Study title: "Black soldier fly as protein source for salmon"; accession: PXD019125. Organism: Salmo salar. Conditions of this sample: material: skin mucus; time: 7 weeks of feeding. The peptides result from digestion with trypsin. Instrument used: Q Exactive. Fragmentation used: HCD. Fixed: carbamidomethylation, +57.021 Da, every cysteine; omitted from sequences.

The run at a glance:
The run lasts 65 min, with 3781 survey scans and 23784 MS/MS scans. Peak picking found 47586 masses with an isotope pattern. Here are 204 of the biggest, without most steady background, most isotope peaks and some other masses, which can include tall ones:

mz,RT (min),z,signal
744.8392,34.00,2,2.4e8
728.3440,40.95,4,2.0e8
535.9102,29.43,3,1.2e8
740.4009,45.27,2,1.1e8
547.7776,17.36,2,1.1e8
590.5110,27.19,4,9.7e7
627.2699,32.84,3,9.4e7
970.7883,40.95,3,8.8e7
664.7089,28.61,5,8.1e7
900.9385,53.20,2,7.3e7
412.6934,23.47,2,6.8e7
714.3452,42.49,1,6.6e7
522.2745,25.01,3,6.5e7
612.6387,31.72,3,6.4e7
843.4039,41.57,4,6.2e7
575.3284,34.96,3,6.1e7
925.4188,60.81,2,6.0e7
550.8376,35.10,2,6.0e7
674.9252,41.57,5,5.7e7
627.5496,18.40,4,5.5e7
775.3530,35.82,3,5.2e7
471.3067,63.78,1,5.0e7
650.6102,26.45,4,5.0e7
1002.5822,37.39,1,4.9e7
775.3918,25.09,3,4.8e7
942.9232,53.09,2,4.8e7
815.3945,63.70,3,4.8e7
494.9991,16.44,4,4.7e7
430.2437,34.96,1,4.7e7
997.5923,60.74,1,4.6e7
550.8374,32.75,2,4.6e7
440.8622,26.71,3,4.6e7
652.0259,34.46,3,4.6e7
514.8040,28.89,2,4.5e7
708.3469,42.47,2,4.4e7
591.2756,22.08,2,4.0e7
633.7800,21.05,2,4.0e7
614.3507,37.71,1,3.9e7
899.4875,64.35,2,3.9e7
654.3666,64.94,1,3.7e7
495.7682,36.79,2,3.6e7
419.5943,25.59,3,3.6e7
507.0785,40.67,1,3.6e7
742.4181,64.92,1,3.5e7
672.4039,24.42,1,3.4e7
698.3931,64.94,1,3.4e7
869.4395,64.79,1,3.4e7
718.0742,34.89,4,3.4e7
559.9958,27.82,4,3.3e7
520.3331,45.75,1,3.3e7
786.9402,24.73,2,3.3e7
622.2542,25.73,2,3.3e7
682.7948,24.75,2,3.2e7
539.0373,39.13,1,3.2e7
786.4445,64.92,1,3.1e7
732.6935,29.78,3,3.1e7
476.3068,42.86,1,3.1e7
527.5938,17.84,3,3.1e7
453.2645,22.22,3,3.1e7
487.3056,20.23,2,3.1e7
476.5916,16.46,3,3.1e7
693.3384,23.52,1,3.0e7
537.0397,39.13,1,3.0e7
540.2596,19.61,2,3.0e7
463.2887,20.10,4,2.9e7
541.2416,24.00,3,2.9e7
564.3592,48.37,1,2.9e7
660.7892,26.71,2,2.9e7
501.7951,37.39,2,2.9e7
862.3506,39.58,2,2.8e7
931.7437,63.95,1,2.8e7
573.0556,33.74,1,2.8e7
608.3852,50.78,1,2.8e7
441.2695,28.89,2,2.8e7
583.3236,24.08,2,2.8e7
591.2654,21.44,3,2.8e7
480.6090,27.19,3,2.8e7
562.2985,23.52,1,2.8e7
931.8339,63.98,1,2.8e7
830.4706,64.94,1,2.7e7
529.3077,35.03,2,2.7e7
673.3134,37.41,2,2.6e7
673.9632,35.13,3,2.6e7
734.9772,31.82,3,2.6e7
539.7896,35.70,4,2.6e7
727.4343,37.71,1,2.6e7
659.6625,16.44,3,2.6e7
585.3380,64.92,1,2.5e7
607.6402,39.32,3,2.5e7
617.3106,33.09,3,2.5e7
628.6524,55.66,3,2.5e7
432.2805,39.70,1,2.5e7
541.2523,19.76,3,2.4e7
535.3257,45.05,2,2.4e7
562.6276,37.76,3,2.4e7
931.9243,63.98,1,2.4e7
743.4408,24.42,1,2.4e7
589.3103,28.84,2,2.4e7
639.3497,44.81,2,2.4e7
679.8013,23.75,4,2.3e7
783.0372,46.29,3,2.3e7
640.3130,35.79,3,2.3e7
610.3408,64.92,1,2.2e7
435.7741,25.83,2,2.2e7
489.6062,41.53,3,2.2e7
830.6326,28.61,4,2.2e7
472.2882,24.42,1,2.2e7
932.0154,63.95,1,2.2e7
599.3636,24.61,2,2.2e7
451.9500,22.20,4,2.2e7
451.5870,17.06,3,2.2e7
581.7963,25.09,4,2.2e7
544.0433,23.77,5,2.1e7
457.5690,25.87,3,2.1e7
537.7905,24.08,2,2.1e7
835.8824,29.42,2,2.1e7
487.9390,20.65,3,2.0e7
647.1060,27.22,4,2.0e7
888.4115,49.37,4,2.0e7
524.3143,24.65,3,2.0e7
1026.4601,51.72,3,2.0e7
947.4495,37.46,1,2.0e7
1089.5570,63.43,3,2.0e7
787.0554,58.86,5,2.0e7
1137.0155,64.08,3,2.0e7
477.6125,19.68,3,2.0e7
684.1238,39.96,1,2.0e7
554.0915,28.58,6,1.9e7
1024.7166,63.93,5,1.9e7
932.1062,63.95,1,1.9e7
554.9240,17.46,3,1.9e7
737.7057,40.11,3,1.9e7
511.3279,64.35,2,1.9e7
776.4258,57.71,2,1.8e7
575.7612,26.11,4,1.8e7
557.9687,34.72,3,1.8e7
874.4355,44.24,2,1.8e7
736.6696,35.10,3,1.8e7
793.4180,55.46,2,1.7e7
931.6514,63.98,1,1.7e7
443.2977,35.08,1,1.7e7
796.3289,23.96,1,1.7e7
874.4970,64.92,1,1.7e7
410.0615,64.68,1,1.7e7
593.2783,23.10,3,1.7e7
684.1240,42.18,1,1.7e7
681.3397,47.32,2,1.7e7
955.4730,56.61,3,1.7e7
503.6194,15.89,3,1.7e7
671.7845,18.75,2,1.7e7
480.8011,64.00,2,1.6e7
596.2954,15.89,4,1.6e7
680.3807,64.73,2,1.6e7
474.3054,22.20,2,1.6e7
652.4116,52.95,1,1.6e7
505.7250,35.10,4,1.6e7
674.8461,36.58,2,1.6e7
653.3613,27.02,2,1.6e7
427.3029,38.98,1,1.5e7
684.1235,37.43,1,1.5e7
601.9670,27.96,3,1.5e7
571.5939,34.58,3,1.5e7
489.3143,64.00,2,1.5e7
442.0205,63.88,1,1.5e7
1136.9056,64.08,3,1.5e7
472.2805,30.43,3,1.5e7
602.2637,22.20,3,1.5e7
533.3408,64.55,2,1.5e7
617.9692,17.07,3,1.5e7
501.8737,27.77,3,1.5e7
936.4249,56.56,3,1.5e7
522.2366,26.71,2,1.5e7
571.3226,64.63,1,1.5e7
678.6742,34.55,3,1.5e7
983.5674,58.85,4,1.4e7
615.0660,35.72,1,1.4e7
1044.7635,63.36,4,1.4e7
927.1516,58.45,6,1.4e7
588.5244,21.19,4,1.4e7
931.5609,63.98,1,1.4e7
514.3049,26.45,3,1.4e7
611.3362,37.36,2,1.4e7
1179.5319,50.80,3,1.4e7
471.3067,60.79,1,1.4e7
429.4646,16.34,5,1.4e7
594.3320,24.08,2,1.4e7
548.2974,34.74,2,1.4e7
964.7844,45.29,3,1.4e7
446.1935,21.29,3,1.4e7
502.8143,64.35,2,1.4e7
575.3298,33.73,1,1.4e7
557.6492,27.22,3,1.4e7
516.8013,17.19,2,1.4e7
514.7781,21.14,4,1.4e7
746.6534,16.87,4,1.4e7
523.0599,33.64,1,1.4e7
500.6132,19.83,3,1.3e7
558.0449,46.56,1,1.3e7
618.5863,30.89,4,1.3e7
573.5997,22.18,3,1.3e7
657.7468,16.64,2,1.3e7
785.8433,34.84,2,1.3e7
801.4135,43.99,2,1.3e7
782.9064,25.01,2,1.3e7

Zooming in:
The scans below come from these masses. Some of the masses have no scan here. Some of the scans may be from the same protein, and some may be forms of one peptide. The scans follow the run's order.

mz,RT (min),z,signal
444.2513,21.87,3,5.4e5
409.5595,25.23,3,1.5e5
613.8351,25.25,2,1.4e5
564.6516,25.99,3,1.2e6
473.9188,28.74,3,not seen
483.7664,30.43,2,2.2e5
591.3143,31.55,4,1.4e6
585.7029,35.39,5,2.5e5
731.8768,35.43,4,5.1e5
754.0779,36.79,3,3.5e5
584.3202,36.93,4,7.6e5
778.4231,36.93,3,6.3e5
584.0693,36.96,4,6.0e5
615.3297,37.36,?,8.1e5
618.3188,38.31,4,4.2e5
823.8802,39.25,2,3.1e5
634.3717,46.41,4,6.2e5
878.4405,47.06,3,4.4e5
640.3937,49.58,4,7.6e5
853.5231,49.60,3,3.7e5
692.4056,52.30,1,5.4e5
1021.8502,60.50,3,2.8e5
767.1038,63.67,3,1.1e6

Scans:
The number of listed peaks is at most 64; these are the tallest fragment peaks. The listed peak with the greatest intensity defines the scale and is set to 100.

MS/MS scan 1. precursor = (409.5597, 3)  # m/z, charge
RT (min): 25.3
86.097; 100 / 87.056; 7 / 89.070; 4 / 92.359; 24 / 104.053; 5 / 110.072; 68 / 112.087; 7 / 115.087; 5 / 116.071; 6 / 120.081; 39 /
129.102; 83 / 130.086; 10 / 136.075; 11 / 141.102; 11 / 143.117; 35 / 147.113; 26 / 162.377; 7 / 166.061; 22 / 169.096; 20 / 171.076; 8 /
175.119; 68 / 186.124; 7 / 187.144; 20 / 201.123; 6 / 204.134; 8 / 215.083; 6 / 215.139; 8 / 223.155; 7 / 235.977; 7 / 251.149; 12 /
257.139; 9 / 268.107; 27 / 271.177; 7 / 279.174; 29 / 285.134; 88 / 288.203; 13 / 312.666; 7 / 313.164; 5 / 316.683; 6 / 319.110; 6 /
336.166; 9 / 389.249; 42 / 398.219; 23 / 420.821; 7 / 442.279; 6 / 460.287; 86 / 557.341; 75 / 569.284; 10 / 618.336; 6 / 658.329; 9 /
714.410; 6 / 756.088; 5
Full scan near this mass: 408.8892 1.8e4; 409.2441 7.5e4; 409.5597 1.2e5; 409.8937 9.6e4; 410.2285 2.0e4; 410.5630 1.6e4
Putative IDs:
#1 FHLGNTPATLR, secure
From: Tripeptidyl-peptidase 1 (TPP1, B5X2E6)
Interpreted peaks:
  86.097 immonium L/I
  285.134 b2
  460.287 y4
  557.341 y5
  110.072 immonium H
  175.119 y1
  389.249 y3
  120.081 immonium F
  279.174 y5²⁺
  398.219 b3
  169.096 internal-PA
  187.144 internal-TL-CO
  288.203 y2
  251.149 internal-HL
  141.102 internal-PA-CO
  569.284 b5
  257.139 a2
  215.139 internal-TL
  271.177 y2-NH3
  223.155 internal-HL-CO
  186.124 y3-H2O²⁺
  112.087 immonium R-NH3
  87.056 immonium N
  442.279 y4-H2O

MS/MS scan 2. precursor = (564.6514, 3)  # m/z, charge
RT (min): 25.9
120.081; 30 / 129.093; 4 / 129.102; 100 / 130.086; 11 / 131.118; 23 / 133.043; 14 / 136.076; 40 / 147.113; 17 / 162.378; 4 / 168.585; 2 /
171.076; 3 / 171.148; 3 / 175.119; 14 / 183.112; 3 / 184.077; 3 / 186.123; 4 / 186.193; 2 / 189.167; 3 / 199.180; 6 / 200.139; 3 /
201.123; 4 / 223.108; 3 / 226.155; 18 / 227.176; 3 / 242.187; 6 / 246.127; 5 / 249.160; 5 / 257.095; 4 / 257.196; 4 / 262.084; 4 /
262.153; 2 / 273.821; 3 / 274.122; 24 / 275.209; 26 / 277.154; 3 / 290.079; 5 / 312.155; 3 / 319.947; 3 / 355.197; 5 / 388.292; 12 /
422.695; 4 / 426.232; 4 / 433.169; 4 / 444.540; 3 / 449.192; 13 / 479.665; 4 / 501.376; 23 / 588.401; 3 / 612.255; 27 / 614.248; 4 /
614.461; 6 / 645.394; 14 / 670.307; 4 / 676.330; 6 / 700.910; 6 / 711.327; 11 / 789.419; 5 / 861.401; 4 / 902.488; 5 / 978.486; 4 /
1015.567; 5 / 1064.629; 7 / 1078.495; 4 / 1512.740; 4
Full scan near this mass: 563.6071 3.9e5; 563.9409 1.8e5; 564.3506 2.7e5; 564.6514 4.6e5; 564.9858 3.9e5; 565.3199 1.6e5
Putative IDs:
#1 LCEPKEASYILIKK, secure
From: Heterochromatin protein 1-binding protein 3 (H1B, B5X1W1)
Interpreted peaks:
  129.102 y1-H2O
  136.076 immonium Y
  275.209 y2
  274.122 b2
  501.376 y4
  147.113 y1
  645.394 y11²⁺
  133.043 immonium C(cam)
  388.292 y3
  130.086 y1-NH3
  1064.629 y9
  700.910 y12-H2O²⁺
  676.330 internal-PKEASY
  614.461 y5
  246.127 a2
  355.197 internal-EPK
  257.196 y2-H2O
  1078.495 b9
  426.232 internal-PKEA

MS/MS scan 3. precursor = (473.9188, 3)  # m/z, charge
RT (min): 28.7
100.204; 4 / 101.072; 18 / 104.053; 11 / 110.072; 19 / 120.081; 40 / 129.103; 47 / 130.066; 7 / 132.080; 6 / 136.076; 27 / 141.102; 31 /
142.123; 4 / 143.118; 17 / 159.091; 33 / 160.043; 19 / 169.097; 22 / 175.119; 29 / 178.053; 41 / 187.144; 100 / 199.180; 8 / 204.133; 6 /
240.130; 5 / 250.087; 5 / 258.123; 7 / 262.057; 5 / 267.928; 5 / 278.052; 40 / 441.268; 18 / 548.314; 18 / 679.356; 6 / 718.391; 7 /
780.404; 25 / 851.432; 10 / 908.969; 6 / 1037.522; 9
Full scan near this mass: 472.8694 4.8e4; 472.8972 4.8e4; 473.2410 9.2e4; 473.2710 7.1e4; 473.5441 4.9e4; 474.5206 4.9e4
Putative IDs:
#1 TIPAWATMSASKR, probable
From: a variant or close relative of Heterochromatin protein 1-binding protein 3 (H1B, B5X1W1)
Interpreted peaks:
  187.144 a2
  159.091 immonium W
  175.119 y1
  780.404 y7
  548.314 y5
  104.053 immonium M
  1037.522 y9
  679.356 y6

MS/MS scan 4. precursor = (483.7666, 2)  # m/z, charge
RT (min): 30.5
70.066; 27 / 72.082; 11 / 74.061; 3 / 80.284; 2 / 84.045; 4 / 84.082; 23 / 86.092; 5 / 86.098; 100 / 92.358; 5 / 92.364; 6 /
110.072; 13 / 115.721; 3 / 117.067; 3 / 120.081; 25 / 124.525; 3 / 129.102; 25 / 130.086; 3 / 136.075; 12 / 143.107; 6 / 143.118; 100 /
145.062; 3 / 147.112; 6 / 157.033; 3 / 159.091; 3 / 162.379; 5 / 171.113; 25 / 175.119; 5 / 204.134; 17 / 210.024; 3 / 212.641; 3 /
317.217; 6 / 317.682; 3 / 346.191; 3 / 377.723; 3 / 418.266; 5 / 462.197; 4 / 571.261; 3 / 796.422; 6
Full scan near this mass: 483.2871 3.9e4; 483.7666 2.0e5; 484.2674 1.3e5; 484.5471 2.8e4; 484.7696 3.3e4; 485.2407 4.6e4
Putative IDs:
#1 GLSGSFTIGK, secure
From: Heterochromatin protein 1-binding protein 3 (H1B, B5X1W1)
Interpreted peaks:
  86.098 immonium L/I
  143.118 a2
  171.113 b2
  120.081 immonium F
  129.102 y1-H2O
  84.082 immonium K-NH3
  204.134 y2
  147.112 y1
  317.217 y3
  796.422 y8
  418.266 y4
  130.086 y1-NH3
  145.062 internal-SG
  346.191 y7-H2O²⁺
  317.682 y6-H2O²⁺
  117.067 internal-SG-CO
  74.061 immonium T

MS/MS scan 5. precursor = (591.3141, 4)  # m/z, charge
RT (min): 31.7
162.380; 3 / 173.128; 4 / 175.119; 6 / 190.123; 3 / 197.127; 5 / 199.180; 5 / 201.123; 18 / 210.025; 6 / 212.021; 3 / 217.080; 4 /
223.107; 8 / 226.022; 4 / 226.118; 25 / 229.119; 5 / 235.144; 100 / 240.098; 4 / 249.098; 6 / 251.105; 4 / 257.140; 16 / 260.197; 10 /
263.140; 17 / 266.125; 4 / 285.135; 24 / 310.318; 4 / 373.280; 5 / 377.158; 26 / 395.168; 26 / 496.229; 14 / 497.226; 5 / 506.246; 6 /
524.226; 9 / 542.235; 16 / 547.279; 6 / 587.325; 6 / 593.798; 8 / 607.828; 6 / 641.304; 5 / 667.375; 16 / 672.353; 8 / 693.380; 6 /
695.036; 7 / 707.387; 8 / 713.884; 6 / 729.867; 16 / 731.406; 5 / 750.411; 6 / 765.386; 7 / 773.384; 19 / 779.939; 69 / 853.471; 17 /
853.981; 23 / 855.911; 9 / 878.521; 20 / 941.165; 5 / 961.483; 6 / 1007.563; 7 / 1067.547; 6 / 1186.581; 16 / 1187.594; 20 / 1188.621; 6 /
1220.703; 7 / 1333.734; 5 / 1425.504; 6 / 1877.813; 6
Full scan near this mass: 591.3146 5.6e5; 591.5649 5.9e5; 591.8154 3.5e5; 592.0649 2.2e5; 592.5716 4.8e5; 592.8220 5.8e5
Putative IDs:
#1 YVEQHFPQLNVEHRPDILK, secure
From: Heterochromatin protein 1-binding protein 3 (H1B, B5X1W1)
Interpreted peaks:
  235.144 a2
  779.939 y13²⁺
  377.158 internal-EQH-H2O
  395.168 internal-EQH
  878.521 y7
  853.471 y14²⁺
  263.140 b2
  542.235 internal-EQHF
  667.375 y11²⁺
  260.197 y2
  1007.563 y8
  506.246 internal-HRPD
  373.280 y3
  731.406 y12²⁺

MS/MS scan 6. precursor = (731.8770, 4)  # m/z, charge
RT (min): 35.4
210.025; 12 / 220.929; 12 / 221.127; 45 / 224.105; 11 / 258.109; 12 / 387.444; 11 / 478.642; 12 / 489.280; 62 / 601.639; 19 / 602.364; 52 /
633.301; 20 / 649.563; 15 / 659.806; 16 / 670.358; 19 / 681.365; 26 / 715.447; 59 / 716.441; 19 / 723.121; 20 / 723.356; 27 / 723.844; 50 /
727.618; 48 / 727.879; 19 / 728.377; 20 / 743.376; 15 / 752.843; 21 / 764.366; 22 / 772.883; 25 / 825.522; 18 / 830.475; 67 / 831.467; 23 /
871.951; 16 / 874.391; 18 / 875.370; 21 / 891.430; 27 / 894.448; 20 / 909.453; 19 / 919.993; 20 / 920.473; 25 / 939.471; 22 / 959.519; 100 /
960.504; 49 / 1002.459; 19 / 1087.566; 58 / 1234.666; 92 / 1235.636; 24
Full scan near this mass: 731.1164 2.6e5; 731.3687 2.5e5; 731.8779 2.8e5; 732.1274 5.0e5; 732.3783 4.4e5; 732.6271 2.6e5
Putative IDs:
#1 QALKDAAVDHGNDQVKFQEDLLNISR, probable
From: T-complex protein 1 subunit beta (TCPB, B5X2M8)
Interpreted peaks:
  959.519 y8
  830.475 y7
  489.280 y4
  715.447 y6
  602.364 y5
  727.618 precursor-NH3⁴⁺
  681.365 b7-NH3
  772.883 b15-H2O²⁺
  659.806 b13-NH3²⁺
  258.109 internal-QE

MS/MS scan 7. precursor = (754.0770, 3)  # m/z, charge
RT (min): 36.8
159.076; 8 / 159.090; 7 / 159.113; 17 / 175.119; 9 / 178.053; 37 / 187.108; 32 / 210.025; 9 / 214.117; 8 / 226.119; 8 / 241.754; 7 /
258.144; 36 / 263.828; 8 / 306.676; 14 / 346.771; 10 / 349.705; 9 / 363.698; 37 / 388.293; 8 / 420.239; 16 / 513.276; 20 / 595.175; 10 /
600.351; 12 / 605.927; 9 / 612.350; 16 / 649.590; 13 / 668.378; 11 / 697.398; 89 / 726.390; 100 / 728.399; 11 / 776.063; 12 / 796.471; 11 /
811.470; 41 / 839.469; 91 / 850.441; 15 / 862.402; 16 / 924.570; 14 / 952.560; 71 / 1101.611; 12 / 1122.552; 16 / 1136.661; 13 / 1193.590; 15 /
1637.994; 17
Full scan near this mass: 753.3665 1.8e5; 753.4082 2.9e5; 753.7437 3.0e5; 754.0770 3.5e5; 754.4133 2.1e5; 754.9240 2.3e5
Putative IDs:
#1 RLENVNILIANTGMDTDKIK with an M+2 precursor, probable
From: T-complex protein 1 subunit beta (TCPB, B5X2M8)
Interpreted peaks:
  726.390 b6
  839.469 b7
  952.560 b8
  363.698 b6²⁺
  513.276 b4
  1122.552 y10
  420.239 b7²⁺
  612.350 b5
  1193.590 y11
  850.441 y7
  306.676 b5²⁺
  924.570 a8
  1136.661 b10
  388.293 y3
  214.117 internal-NV
  159.076 internal-TG

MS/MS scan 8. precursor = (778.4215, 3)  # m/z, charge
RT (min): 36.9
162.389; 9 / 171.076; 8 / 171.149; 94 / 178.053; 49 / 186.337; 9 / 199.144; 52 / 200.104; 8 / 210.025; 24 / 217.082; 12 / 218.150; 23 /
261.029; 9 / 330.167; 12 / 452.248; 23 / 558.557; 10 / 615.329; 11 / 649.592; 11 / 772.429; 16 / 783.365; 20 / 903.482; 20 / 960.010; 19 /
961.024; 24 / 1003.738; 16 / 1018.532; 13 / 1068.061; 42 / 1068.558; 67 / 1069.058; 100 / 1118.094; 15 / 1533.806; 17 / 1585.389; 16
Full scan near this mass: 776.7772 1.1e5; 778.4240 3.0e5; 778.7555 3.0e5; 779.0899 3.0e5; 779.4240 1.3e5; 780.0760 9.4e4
Putative IDs:
#1 VVTDLALRTPGKEAVAMESFAK, probable
From: T-complex protein 1 subunit beta (TCPB, B5X2M8)
Interpreted peaks:
  1069.058 y20²⁺ 2nd isotope
  171.149 a2
  1068.558 y20²⁺ isotope
  199.144 b2
  1068.061 y20²⁺
  452.248 y4
  218.150 y2
  903.482 y17²⁺
  783.365 y7
  330.167 internal-TDL
  217.082 internal-TD

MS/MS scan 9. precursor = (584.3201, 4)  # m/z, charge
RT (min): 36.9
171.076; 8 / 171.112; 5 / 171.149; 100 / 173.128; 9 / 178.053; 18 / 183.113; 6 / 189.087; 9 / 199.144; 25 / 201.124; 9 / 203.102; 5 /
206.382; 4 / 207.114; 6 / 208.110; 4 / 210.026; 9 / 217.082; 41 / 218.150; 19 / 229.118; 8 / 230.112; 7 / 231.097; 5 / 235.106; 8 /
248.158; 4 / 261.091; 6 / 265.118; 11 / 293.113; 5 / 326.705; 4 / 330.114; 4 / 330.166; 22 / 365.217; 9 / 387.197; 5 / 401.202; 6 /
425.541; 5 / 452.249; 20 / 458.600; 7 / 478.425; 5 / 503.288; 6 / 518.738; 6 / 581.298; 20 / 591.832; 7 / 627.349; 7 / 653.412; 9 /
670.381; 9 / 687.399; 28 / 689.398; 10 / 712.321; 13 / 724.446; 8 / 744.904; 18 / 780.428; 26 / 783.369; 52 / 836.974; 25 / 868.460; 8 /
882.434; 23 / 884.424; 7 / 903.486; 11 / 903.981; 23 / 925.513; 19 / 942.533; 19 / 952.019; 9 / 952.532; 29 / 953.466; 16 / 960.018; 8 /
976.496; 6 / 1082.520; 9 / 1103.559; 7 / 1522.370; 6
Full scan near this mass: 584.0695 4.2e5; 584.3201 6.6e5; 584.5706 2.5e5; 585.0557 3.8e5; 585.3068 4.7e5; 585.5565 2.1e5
Putative IDs:
#1 VVTDLALRTPGKEAVAMESFAK with an M+1 precursor, secure
From: T-complex protein 1 subunit beta (TCPB, B5X2M8)
Interpreted peaks:
  171.149 a2
  783.369 y7
  217.082 internal-TD
  952.532 b9-NH3
  199.144 b2
  882.434 y8
  903.981 y17²⁺ isotope
  330.166 internal-TDL
  581.298 y5
  452.249 y4
  218.150 y2
  953.466 y9
  712.321 y6
  903.486 y17²⁺
  1082.520 y10
  365.217 y3
  201.124 y2-NH3
  189.087 internal-TD-CO
  960.018 y18²⁺
  235.106 internal-SF
  868.460 b17-NH3²⁺
  229.118 internal-DL
  976.496 b19-NH3²⁺
  401.202 internal-TDLA
  207.114 internal-SF-CO
  183.113 y3²⁺
  261.091 internal-ME
  171.112 internal-AV

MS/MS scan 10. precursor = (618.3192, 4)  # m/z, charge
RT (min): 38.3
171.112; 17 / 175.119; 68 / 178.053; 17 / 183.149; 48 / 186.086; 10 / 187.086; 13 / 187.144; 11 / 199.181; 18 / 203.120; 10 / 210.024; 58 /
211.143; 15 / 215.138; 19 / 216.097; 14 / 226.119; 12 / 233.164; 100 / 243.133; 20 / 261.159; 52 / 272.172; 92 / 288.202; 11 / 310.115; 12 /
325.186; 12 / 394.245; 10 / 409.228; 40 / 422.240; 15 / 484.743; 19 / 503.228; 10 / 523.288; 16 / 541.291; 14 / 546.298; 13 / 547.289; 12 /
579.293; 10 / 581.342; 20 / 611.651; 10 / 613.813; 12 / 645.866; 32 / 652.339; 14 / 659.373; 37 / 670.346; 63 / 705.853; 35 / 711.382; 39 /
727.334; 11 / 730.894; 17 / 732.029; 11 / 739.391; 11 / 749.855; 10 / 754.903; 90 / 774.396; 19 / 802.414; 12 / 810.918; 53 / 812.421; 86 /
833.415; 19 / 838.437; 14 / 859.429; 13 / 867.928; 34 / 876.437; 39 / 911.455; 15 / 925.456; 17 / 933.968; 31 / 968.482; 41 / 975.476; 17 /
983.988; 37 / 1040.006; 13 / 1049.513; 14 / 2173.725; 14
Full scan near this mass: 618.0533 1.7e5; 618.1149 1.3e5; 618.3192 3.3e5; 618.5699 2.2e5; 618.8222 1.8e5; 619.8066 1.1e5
Putative IDs:
#1 FLLETNQDSMEYRVVNNLKR with an M+1 precursor, probable
From: Heterochromatin protein 1-binding protein 3 (H1B, B5X1W1)
Interpreted peaks:
  233.164 a2
  754.903 y12²⁺
  812.421 y13²⁺
  175.119 y1
  261.159 b2
  711.382 y11²⁺
  876.437 y14²⁺
  983.988 y16²⁺
  867.928 y14-NH3²⁺
  645.866 y10²⁺
  581.342 y9²⁺
  975.476 y16-NH3²⁺
  1040.006 y17-NH3²⁺
  613.813 precursor-NH3⁴⁺

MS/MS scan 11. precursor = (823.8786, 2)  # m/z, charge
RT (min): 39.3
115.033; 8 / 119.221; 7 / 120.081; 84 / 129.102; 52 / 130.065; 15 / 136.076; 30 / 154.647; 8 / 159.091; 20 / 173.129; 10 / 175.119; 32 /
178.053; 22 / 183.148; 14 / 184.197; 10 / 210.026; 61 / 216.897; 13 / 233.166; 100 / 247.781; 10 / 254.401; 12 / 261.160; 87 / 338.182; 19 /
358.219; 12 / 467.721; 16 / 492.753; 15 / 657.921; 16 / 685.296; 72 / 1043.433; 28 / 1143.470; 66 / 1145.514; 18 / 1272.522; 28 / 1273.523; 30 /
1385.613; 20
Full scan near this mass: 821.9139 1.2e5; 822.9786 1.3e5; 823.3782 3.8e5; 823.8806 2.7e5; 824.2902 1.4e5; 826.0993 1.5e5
Putative IDs:
#1 FLLETNQDSMEYR with an M+1 precursor, secure
From: Heterochromatin protein 1-binding protein 3 (H1B, B5X1W1)
Interpreted peaks:
  233.166 a2
  261.160 b2
  120.081 immonium F
  685.296 y5
  1143.470 y9
  175.119 y1
  1273.523 y10 isotope
  136.076 immonium Y
  1272.522 y10
  1385.613 y11
  338.182 y2

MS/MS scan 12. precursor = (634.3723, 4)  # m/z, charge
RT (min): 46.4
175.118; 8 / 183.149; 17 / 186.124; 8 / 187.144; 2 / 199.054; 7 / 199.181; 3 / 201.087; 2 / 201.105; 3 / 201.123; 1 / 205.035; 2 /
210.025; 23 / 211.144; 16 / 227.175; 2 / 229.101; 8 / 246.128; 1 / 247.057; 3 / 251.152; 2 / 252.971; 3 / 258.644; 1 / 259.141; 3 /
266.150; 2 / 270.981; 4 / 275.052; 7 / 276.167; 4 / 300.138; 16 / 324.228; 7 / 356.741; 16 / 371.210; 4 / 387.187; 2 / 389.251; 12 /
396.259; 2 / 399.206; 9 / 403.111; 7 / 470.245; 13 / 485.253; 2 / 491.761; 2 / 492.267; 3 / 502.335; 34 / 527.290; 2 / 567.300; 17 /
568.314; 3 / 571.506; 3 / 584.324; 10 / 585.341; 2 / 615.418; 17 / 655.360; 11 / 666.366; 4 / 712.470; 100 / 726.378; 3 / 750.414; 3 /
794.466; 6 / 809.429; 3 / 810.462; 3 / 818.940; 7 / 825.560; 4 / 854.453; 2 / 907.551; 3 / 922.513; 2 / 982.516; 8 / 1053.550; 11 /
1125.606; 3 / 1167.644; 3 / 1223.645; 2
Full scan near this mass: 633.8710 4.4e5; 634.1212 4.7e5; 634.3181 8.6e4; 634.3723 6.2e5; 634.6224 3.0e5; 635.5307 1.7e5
Putative IDs:
#1 GKPMAVAPGLKAETLGDALPLIITR with an M+2 precursor, secure
From: a variant or close relative of Heterochromatin protein 1-binding protein 3 (H1B, B5X1W1)
Interpreted peaks:
  712.470 y6
  502.335 y4
  615.418 y5
  183.149 internal-LP-CO
  567.300 b6-NH3
  211.144 internal-LP
  356.741 y6²⁺
  300.138 internal-PMA
  470.245 internal-PMAVA
  389.251 y3
  655.360 b7
  584.324 b6
  399.206 internal-PMAV
  229.101 internal-PM
  186.124 b2
  175.118 y1
  324.228 internal-LPL
  818.940 b17²⁺
  825.560 y7
  276.167 y2
  259.141 y2-NH3
  199.181 internal-LI-CO
  809.429 b9
  201.105 internal-PM-CO
  854.453 b18²⁺
  922.513 b10
  485.253 b5
  201.087 internal-AE
  227.175 internal-LI
  396.259 internal-PGLK
  387.187 internal-TLGD
  266.150 b3-NH3

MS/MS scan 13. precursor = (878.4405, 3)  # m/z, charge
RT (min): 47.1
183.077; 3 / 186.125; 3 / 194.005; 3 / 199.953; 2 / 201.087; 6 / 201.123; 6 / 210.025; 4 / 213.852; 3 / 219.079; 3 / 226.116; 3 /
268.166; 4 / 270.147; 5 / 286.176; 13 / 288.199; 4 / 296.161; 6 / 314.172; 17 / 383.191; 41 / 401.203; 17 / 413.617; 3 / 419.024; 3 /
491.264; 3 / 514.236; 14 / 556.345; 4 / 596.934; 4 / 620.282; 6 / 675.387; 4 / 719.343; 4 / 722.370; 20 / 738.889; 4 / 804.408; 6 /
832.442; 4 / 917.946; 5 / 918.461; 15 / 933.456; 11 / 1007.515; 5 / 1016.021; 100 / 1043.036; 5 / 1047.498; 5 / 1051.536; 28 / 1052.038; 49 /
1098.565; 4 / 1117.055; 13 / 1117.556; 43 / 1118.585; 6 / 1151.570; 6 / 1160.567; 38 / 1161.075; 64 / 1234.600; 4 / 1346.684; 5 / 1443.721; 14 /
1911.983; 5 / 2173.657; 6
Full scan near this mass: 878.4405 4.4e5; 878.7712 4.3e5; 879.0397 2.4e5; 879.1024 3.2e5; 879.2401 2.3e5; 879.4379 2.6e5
Putative IDs:
#1 [Acetyl]-ASLSMAPVNIFRQGADEEKAETAR, probable
From: T-complex protein 1 subunit beta (TCPB, B5X2M8)
Interpreted peaks:
  1016.021 y18²⁺
  1161.075 y21²⁺ isotope
  1052.038 y19²⁺ isotope
  383.191 b4-H2O
  1160.567 y21²⁺
  1051.536 y19²⁺
  401.203 b4
  314.172 b3
  514.236 b5-H2O
  1117.055 y20²⁺
  286.176 a3
  933.456 y8
  201.087 b2
  296.161 b3-H2O
  804.408 y7
  1151.570 y21-H2O²⁺
  201.123 internal-SL
  1007.515 y18-NH3²⁺
  917.946 y16²⁺
  1043.036 y19-NH3²⁺
  268.166 internal-APV
  675.387 y6
  219.079 internal-SM
  183.077 b2-H2O

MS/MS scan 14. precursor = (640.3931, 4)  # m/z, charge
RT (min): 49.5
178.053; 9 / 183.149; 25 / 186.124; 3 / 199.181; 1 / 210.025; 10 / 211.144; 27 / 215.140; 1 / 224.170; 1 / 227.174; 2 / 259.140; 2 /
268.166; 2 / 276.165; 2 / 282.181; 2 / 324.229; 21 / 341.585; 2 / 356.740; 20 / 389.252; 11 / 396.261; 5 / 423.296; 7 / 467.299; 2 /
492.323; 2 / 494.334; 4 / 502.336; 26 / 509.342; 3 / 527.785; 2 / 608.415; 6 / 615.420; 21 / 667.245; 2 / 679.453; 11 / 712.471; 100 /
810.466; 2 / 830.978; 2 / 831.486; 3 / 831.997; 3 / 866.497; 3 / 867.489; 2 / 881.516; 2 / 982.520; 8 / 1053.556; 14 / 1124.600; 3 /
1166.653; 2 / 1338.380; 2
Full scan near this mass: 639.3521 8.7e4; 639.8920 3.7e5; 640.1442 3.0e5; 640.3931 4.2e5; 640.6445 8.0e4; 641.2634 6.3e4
Putative IDs:
#1 GKPIIVAPGLKAETLGDALPLIITR with an M+2 precursor, secure
From: Heterochromatin protein 1-binding protein 3 (H1B, B5X1W1)
Interpreted peaks:
  712.471 y6
  211.144 internal-PI
  502.336 y4
  183.149 internal-PI-CO
  324.229 internal-PII
  615.420 y5
  356.740 y6²⁺
  389.252 y3
  679.453 b7
  423.296 internal-PIIV
  608.415 b6
  396.261 b4
  494.334 internal-PIIVA
  831.486 b17²⁺ isotope
  186.124 b2
  866.497 b18²⁺
  509.342 b5
  830.978 b17²⁺
  276.165 y2
  259.140 y2-NH3
  467.299 internal-PGLKA
  268.166 internal-VAP
  492.323 b5-NH3
  227.174 internal-II
  282.181 internal-ALP
  215.140 internal-TL
  199.181 internal-II-CO

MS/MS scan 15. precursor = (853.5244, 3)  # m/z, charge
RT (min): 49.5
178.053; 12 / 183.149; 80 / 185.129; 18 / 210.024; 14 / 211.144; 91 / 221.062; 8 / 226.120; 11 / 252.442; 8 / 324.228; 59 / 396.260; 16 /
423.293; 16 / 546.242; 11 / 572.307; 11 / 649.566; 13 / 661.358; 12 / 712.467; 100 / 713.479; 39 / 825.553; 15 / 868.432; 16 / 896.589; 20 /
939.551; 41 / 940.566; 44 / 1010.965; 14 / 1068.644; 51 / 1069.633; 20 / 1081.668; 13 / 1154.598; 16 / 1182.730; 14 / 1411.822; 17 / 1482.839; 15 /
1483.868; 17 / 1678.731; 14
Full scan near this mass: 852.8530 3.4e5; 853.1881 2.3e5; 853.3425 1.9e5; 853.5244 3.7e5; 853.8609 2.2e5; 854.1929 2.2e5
Putative IDs:
#1 GKPIIVAPGLKAETLGDALPLIITR with an M+2 precursor, probable
From: Heterochromatin protein 1-binding protein 3 (H1B, B5X1W1)
Interpreted peaks:
  712.467 y6
  324.228 internal-PII
  1068.644 y10
  939.551 y18²⁺
  896.589 y8
  1411.822 y13
  396.260 b4
  423.293 internal-PIIV
  1482.839 y14
  825.553 y7
  1182.730 b24-H2O²⁺
  226.120 internal-APG

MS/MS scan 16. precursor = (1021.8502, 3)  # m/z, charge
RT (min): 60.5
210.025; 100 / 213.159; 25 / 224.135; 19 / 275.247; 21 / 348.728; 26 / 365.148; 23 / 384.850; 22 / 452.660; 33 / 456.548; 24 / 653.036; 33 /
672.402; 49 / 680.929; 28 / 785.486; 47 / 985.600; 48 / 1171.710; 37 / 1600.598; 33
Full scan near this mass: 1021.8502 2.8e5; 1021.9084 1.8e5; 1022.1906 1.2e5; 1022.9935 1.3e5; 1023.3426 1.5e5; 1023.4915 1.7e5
Putative IDs:
#1 VLVDMSKTQ[Deamidated]DDEVGDGTTSVTVLAAELLR, uncertain
#2 VLVDMSKTQDDEVGDGTTSVTVLAAELLR with an M+1 precursor, outside chance
The 1 Da shift has two readings: isotope or deamidation.
From: T-complex protein 1 subunit beta (TCPB, B5X2M8), if the peptide is right
Interpreted peaks for the leading candidate:
  672.402 y6
  985.600 y9
  785.486 y7
  1171.710 y11
  213.159 b2

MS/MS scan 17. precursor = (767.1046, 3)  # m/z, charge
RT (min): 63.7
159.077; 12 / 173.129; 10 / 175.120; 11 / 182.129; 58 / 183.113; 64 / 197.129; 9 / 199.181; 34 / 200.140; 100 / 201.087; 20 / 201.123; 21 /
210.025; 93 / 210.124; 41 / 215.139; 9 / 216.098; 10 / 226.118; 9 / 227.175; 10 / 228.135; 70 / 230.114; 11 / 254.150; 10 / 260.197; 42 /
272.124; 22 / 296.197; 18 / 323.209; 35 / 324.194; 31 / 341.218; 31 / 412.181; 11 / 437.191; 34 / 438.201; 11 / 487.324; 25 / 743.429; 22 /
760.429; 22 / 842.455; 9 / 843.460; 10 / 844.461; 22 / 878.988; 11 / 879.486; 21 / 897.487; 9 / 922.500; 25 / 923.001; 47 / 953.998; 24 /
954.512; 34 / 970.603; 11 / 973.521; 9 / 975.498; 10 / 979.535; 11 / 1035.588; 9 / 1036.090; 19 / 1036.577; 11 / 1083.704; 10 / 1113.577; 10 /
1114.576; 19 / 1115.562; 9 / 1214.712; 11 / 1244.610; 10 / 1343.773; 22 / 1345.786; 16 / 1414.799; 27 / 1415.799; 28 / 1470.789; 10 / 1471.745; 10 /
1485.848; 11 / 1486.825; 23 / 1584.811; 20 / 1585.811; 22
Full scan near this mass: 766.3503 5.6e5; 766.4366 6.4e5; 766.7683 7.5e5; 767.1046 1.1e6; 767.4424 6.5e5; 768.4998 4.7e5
Putative IDs:
#1 QVLLSAAEAAEMILRVDNIIK with an M+2 precursor, secure
From: T-complex protein 1 subunit beta (TCPB, B5X2M8)
Interpreted peaks:
  200.140 a2
  228.135 b2
  183.113 internal-LS-H2O
  923.001 y17²⁺ isotope
  260.197 y2
  210.124 b2-H2O
  323.209 b3-H2O
  199.181 internal-LL-CO
  954.512 b10
  341.218 b3
  324.194 b3-NH3
  1415.799 y12 isotope
  1414.799 y12
  922.500 y17²⁺
  487.324 y4
  953.998 b18-H2O²⁺
  272.124 internal-AAE
  1343.773 y11
  743.429 y13²⁺
  760.429 precursor-H2O³⁺
  879.486 y16²⁺ isotope
  201.123 internal-LS
  201.087 internal-AE
  1036.090 y19²⁺ isotope
  159.077 internal-SA
  230.114 internal-SAA
  970.603 y8
  1485.848 y13
  1214.712 y10
  878.988 y16²⁺
  1083.704 y9
  173.129 internal-LS-CO
  227.175 internal-LL
  843.460 y15²⁺
  1035.588 y19²⁺
  897.487 b17-NH3²⁺

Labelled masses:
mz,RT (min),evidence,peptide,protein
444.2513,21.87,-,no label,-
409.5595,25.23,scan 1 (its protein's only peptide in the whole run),FHLGNTPATLR,TPP1 (rests on one peptide)
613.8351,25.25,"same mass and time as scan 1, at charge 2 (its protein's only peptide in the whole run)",FHLGNTPATLR,TPP1 (rests on one peptide)
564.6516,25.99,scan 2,LCEPKEASYILIKK,H1B
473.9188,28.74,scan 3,TIPAWATMSASKR,a variant or close relative of H1B
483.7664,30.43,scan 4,GLSGSFTIGK,H1B
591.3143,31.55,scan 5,YVEQHFPQLNVEHRPDILK,H1B
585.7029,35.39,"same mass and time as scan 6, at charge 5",QALKDAAVDHGNDQVKFQEDLLNISR,TCPB
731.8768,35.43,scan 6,QALKDAAVDHGNDQVKFQEDLLNISR,TCPB
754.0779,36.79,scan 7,RLENVNILIANTGMDTDKIK with an M+2 precursor,TCPB
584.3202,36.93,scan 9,VVTDLALRTPGKEAVAMESFAK with an M+1 precursor,TCPB
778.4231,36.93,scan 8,VVTDLALRTPGKEAVAMESFAK,TCPB
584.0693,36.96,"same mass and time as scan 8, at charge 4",VVTDLALRTPGKEAVAMESFAK,TCPB
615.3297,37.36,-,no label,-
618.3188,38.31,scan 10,FLLETNQDSMEYRVVNNLKR with an M+1 precursor,H1B
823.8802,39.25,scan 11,FLLETNQDSMEYR with an M+1 precursor,H1B
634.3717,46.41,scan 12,GKPMAVAPGLKAETLGDALPLIITR with an M+2 precursor,a variant or close relative of H1B
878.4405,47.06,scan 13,[Acetyl]-ASLSMAPVNIFRQGADEEKAETAR,TCPB
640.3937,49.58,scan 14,GKPIIVAPGLKAETLGDALPLIITR with an M+2 precursor,H1B
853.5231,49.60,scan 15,GKPIIVAPGLKAETLGDALPLIITR with an M+2 precursor,H1B
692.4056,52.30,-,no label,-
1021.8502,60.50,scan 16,VLVDMSKTQ[Deamidated]DDEVGDGTTSVTVLAAELLR (only a guess),"TCPB, if the peptide is right"
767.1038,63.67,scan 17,QVLLSAAEAAEMILRVDNIIK with an M+2 precursor,TCPB

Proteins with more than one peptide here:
- Scans 2, 3, 4, 5, 10, 11, 12, 14 and 15: 8 peptides of Heterochromatin protein 1-binding protein 3 (H1B, B5X1W1) or of its close relatives.
- Scans 6, 7, 8, 9, 13 and 17: 5 peptides of T-complex protein 1 subunit beta (TCPB, B5X2M8). These scans cover residues 2-25, 139-164, 231-250, 420-441 and 502-522 of its 535 residues. Scan 16 may belong here too.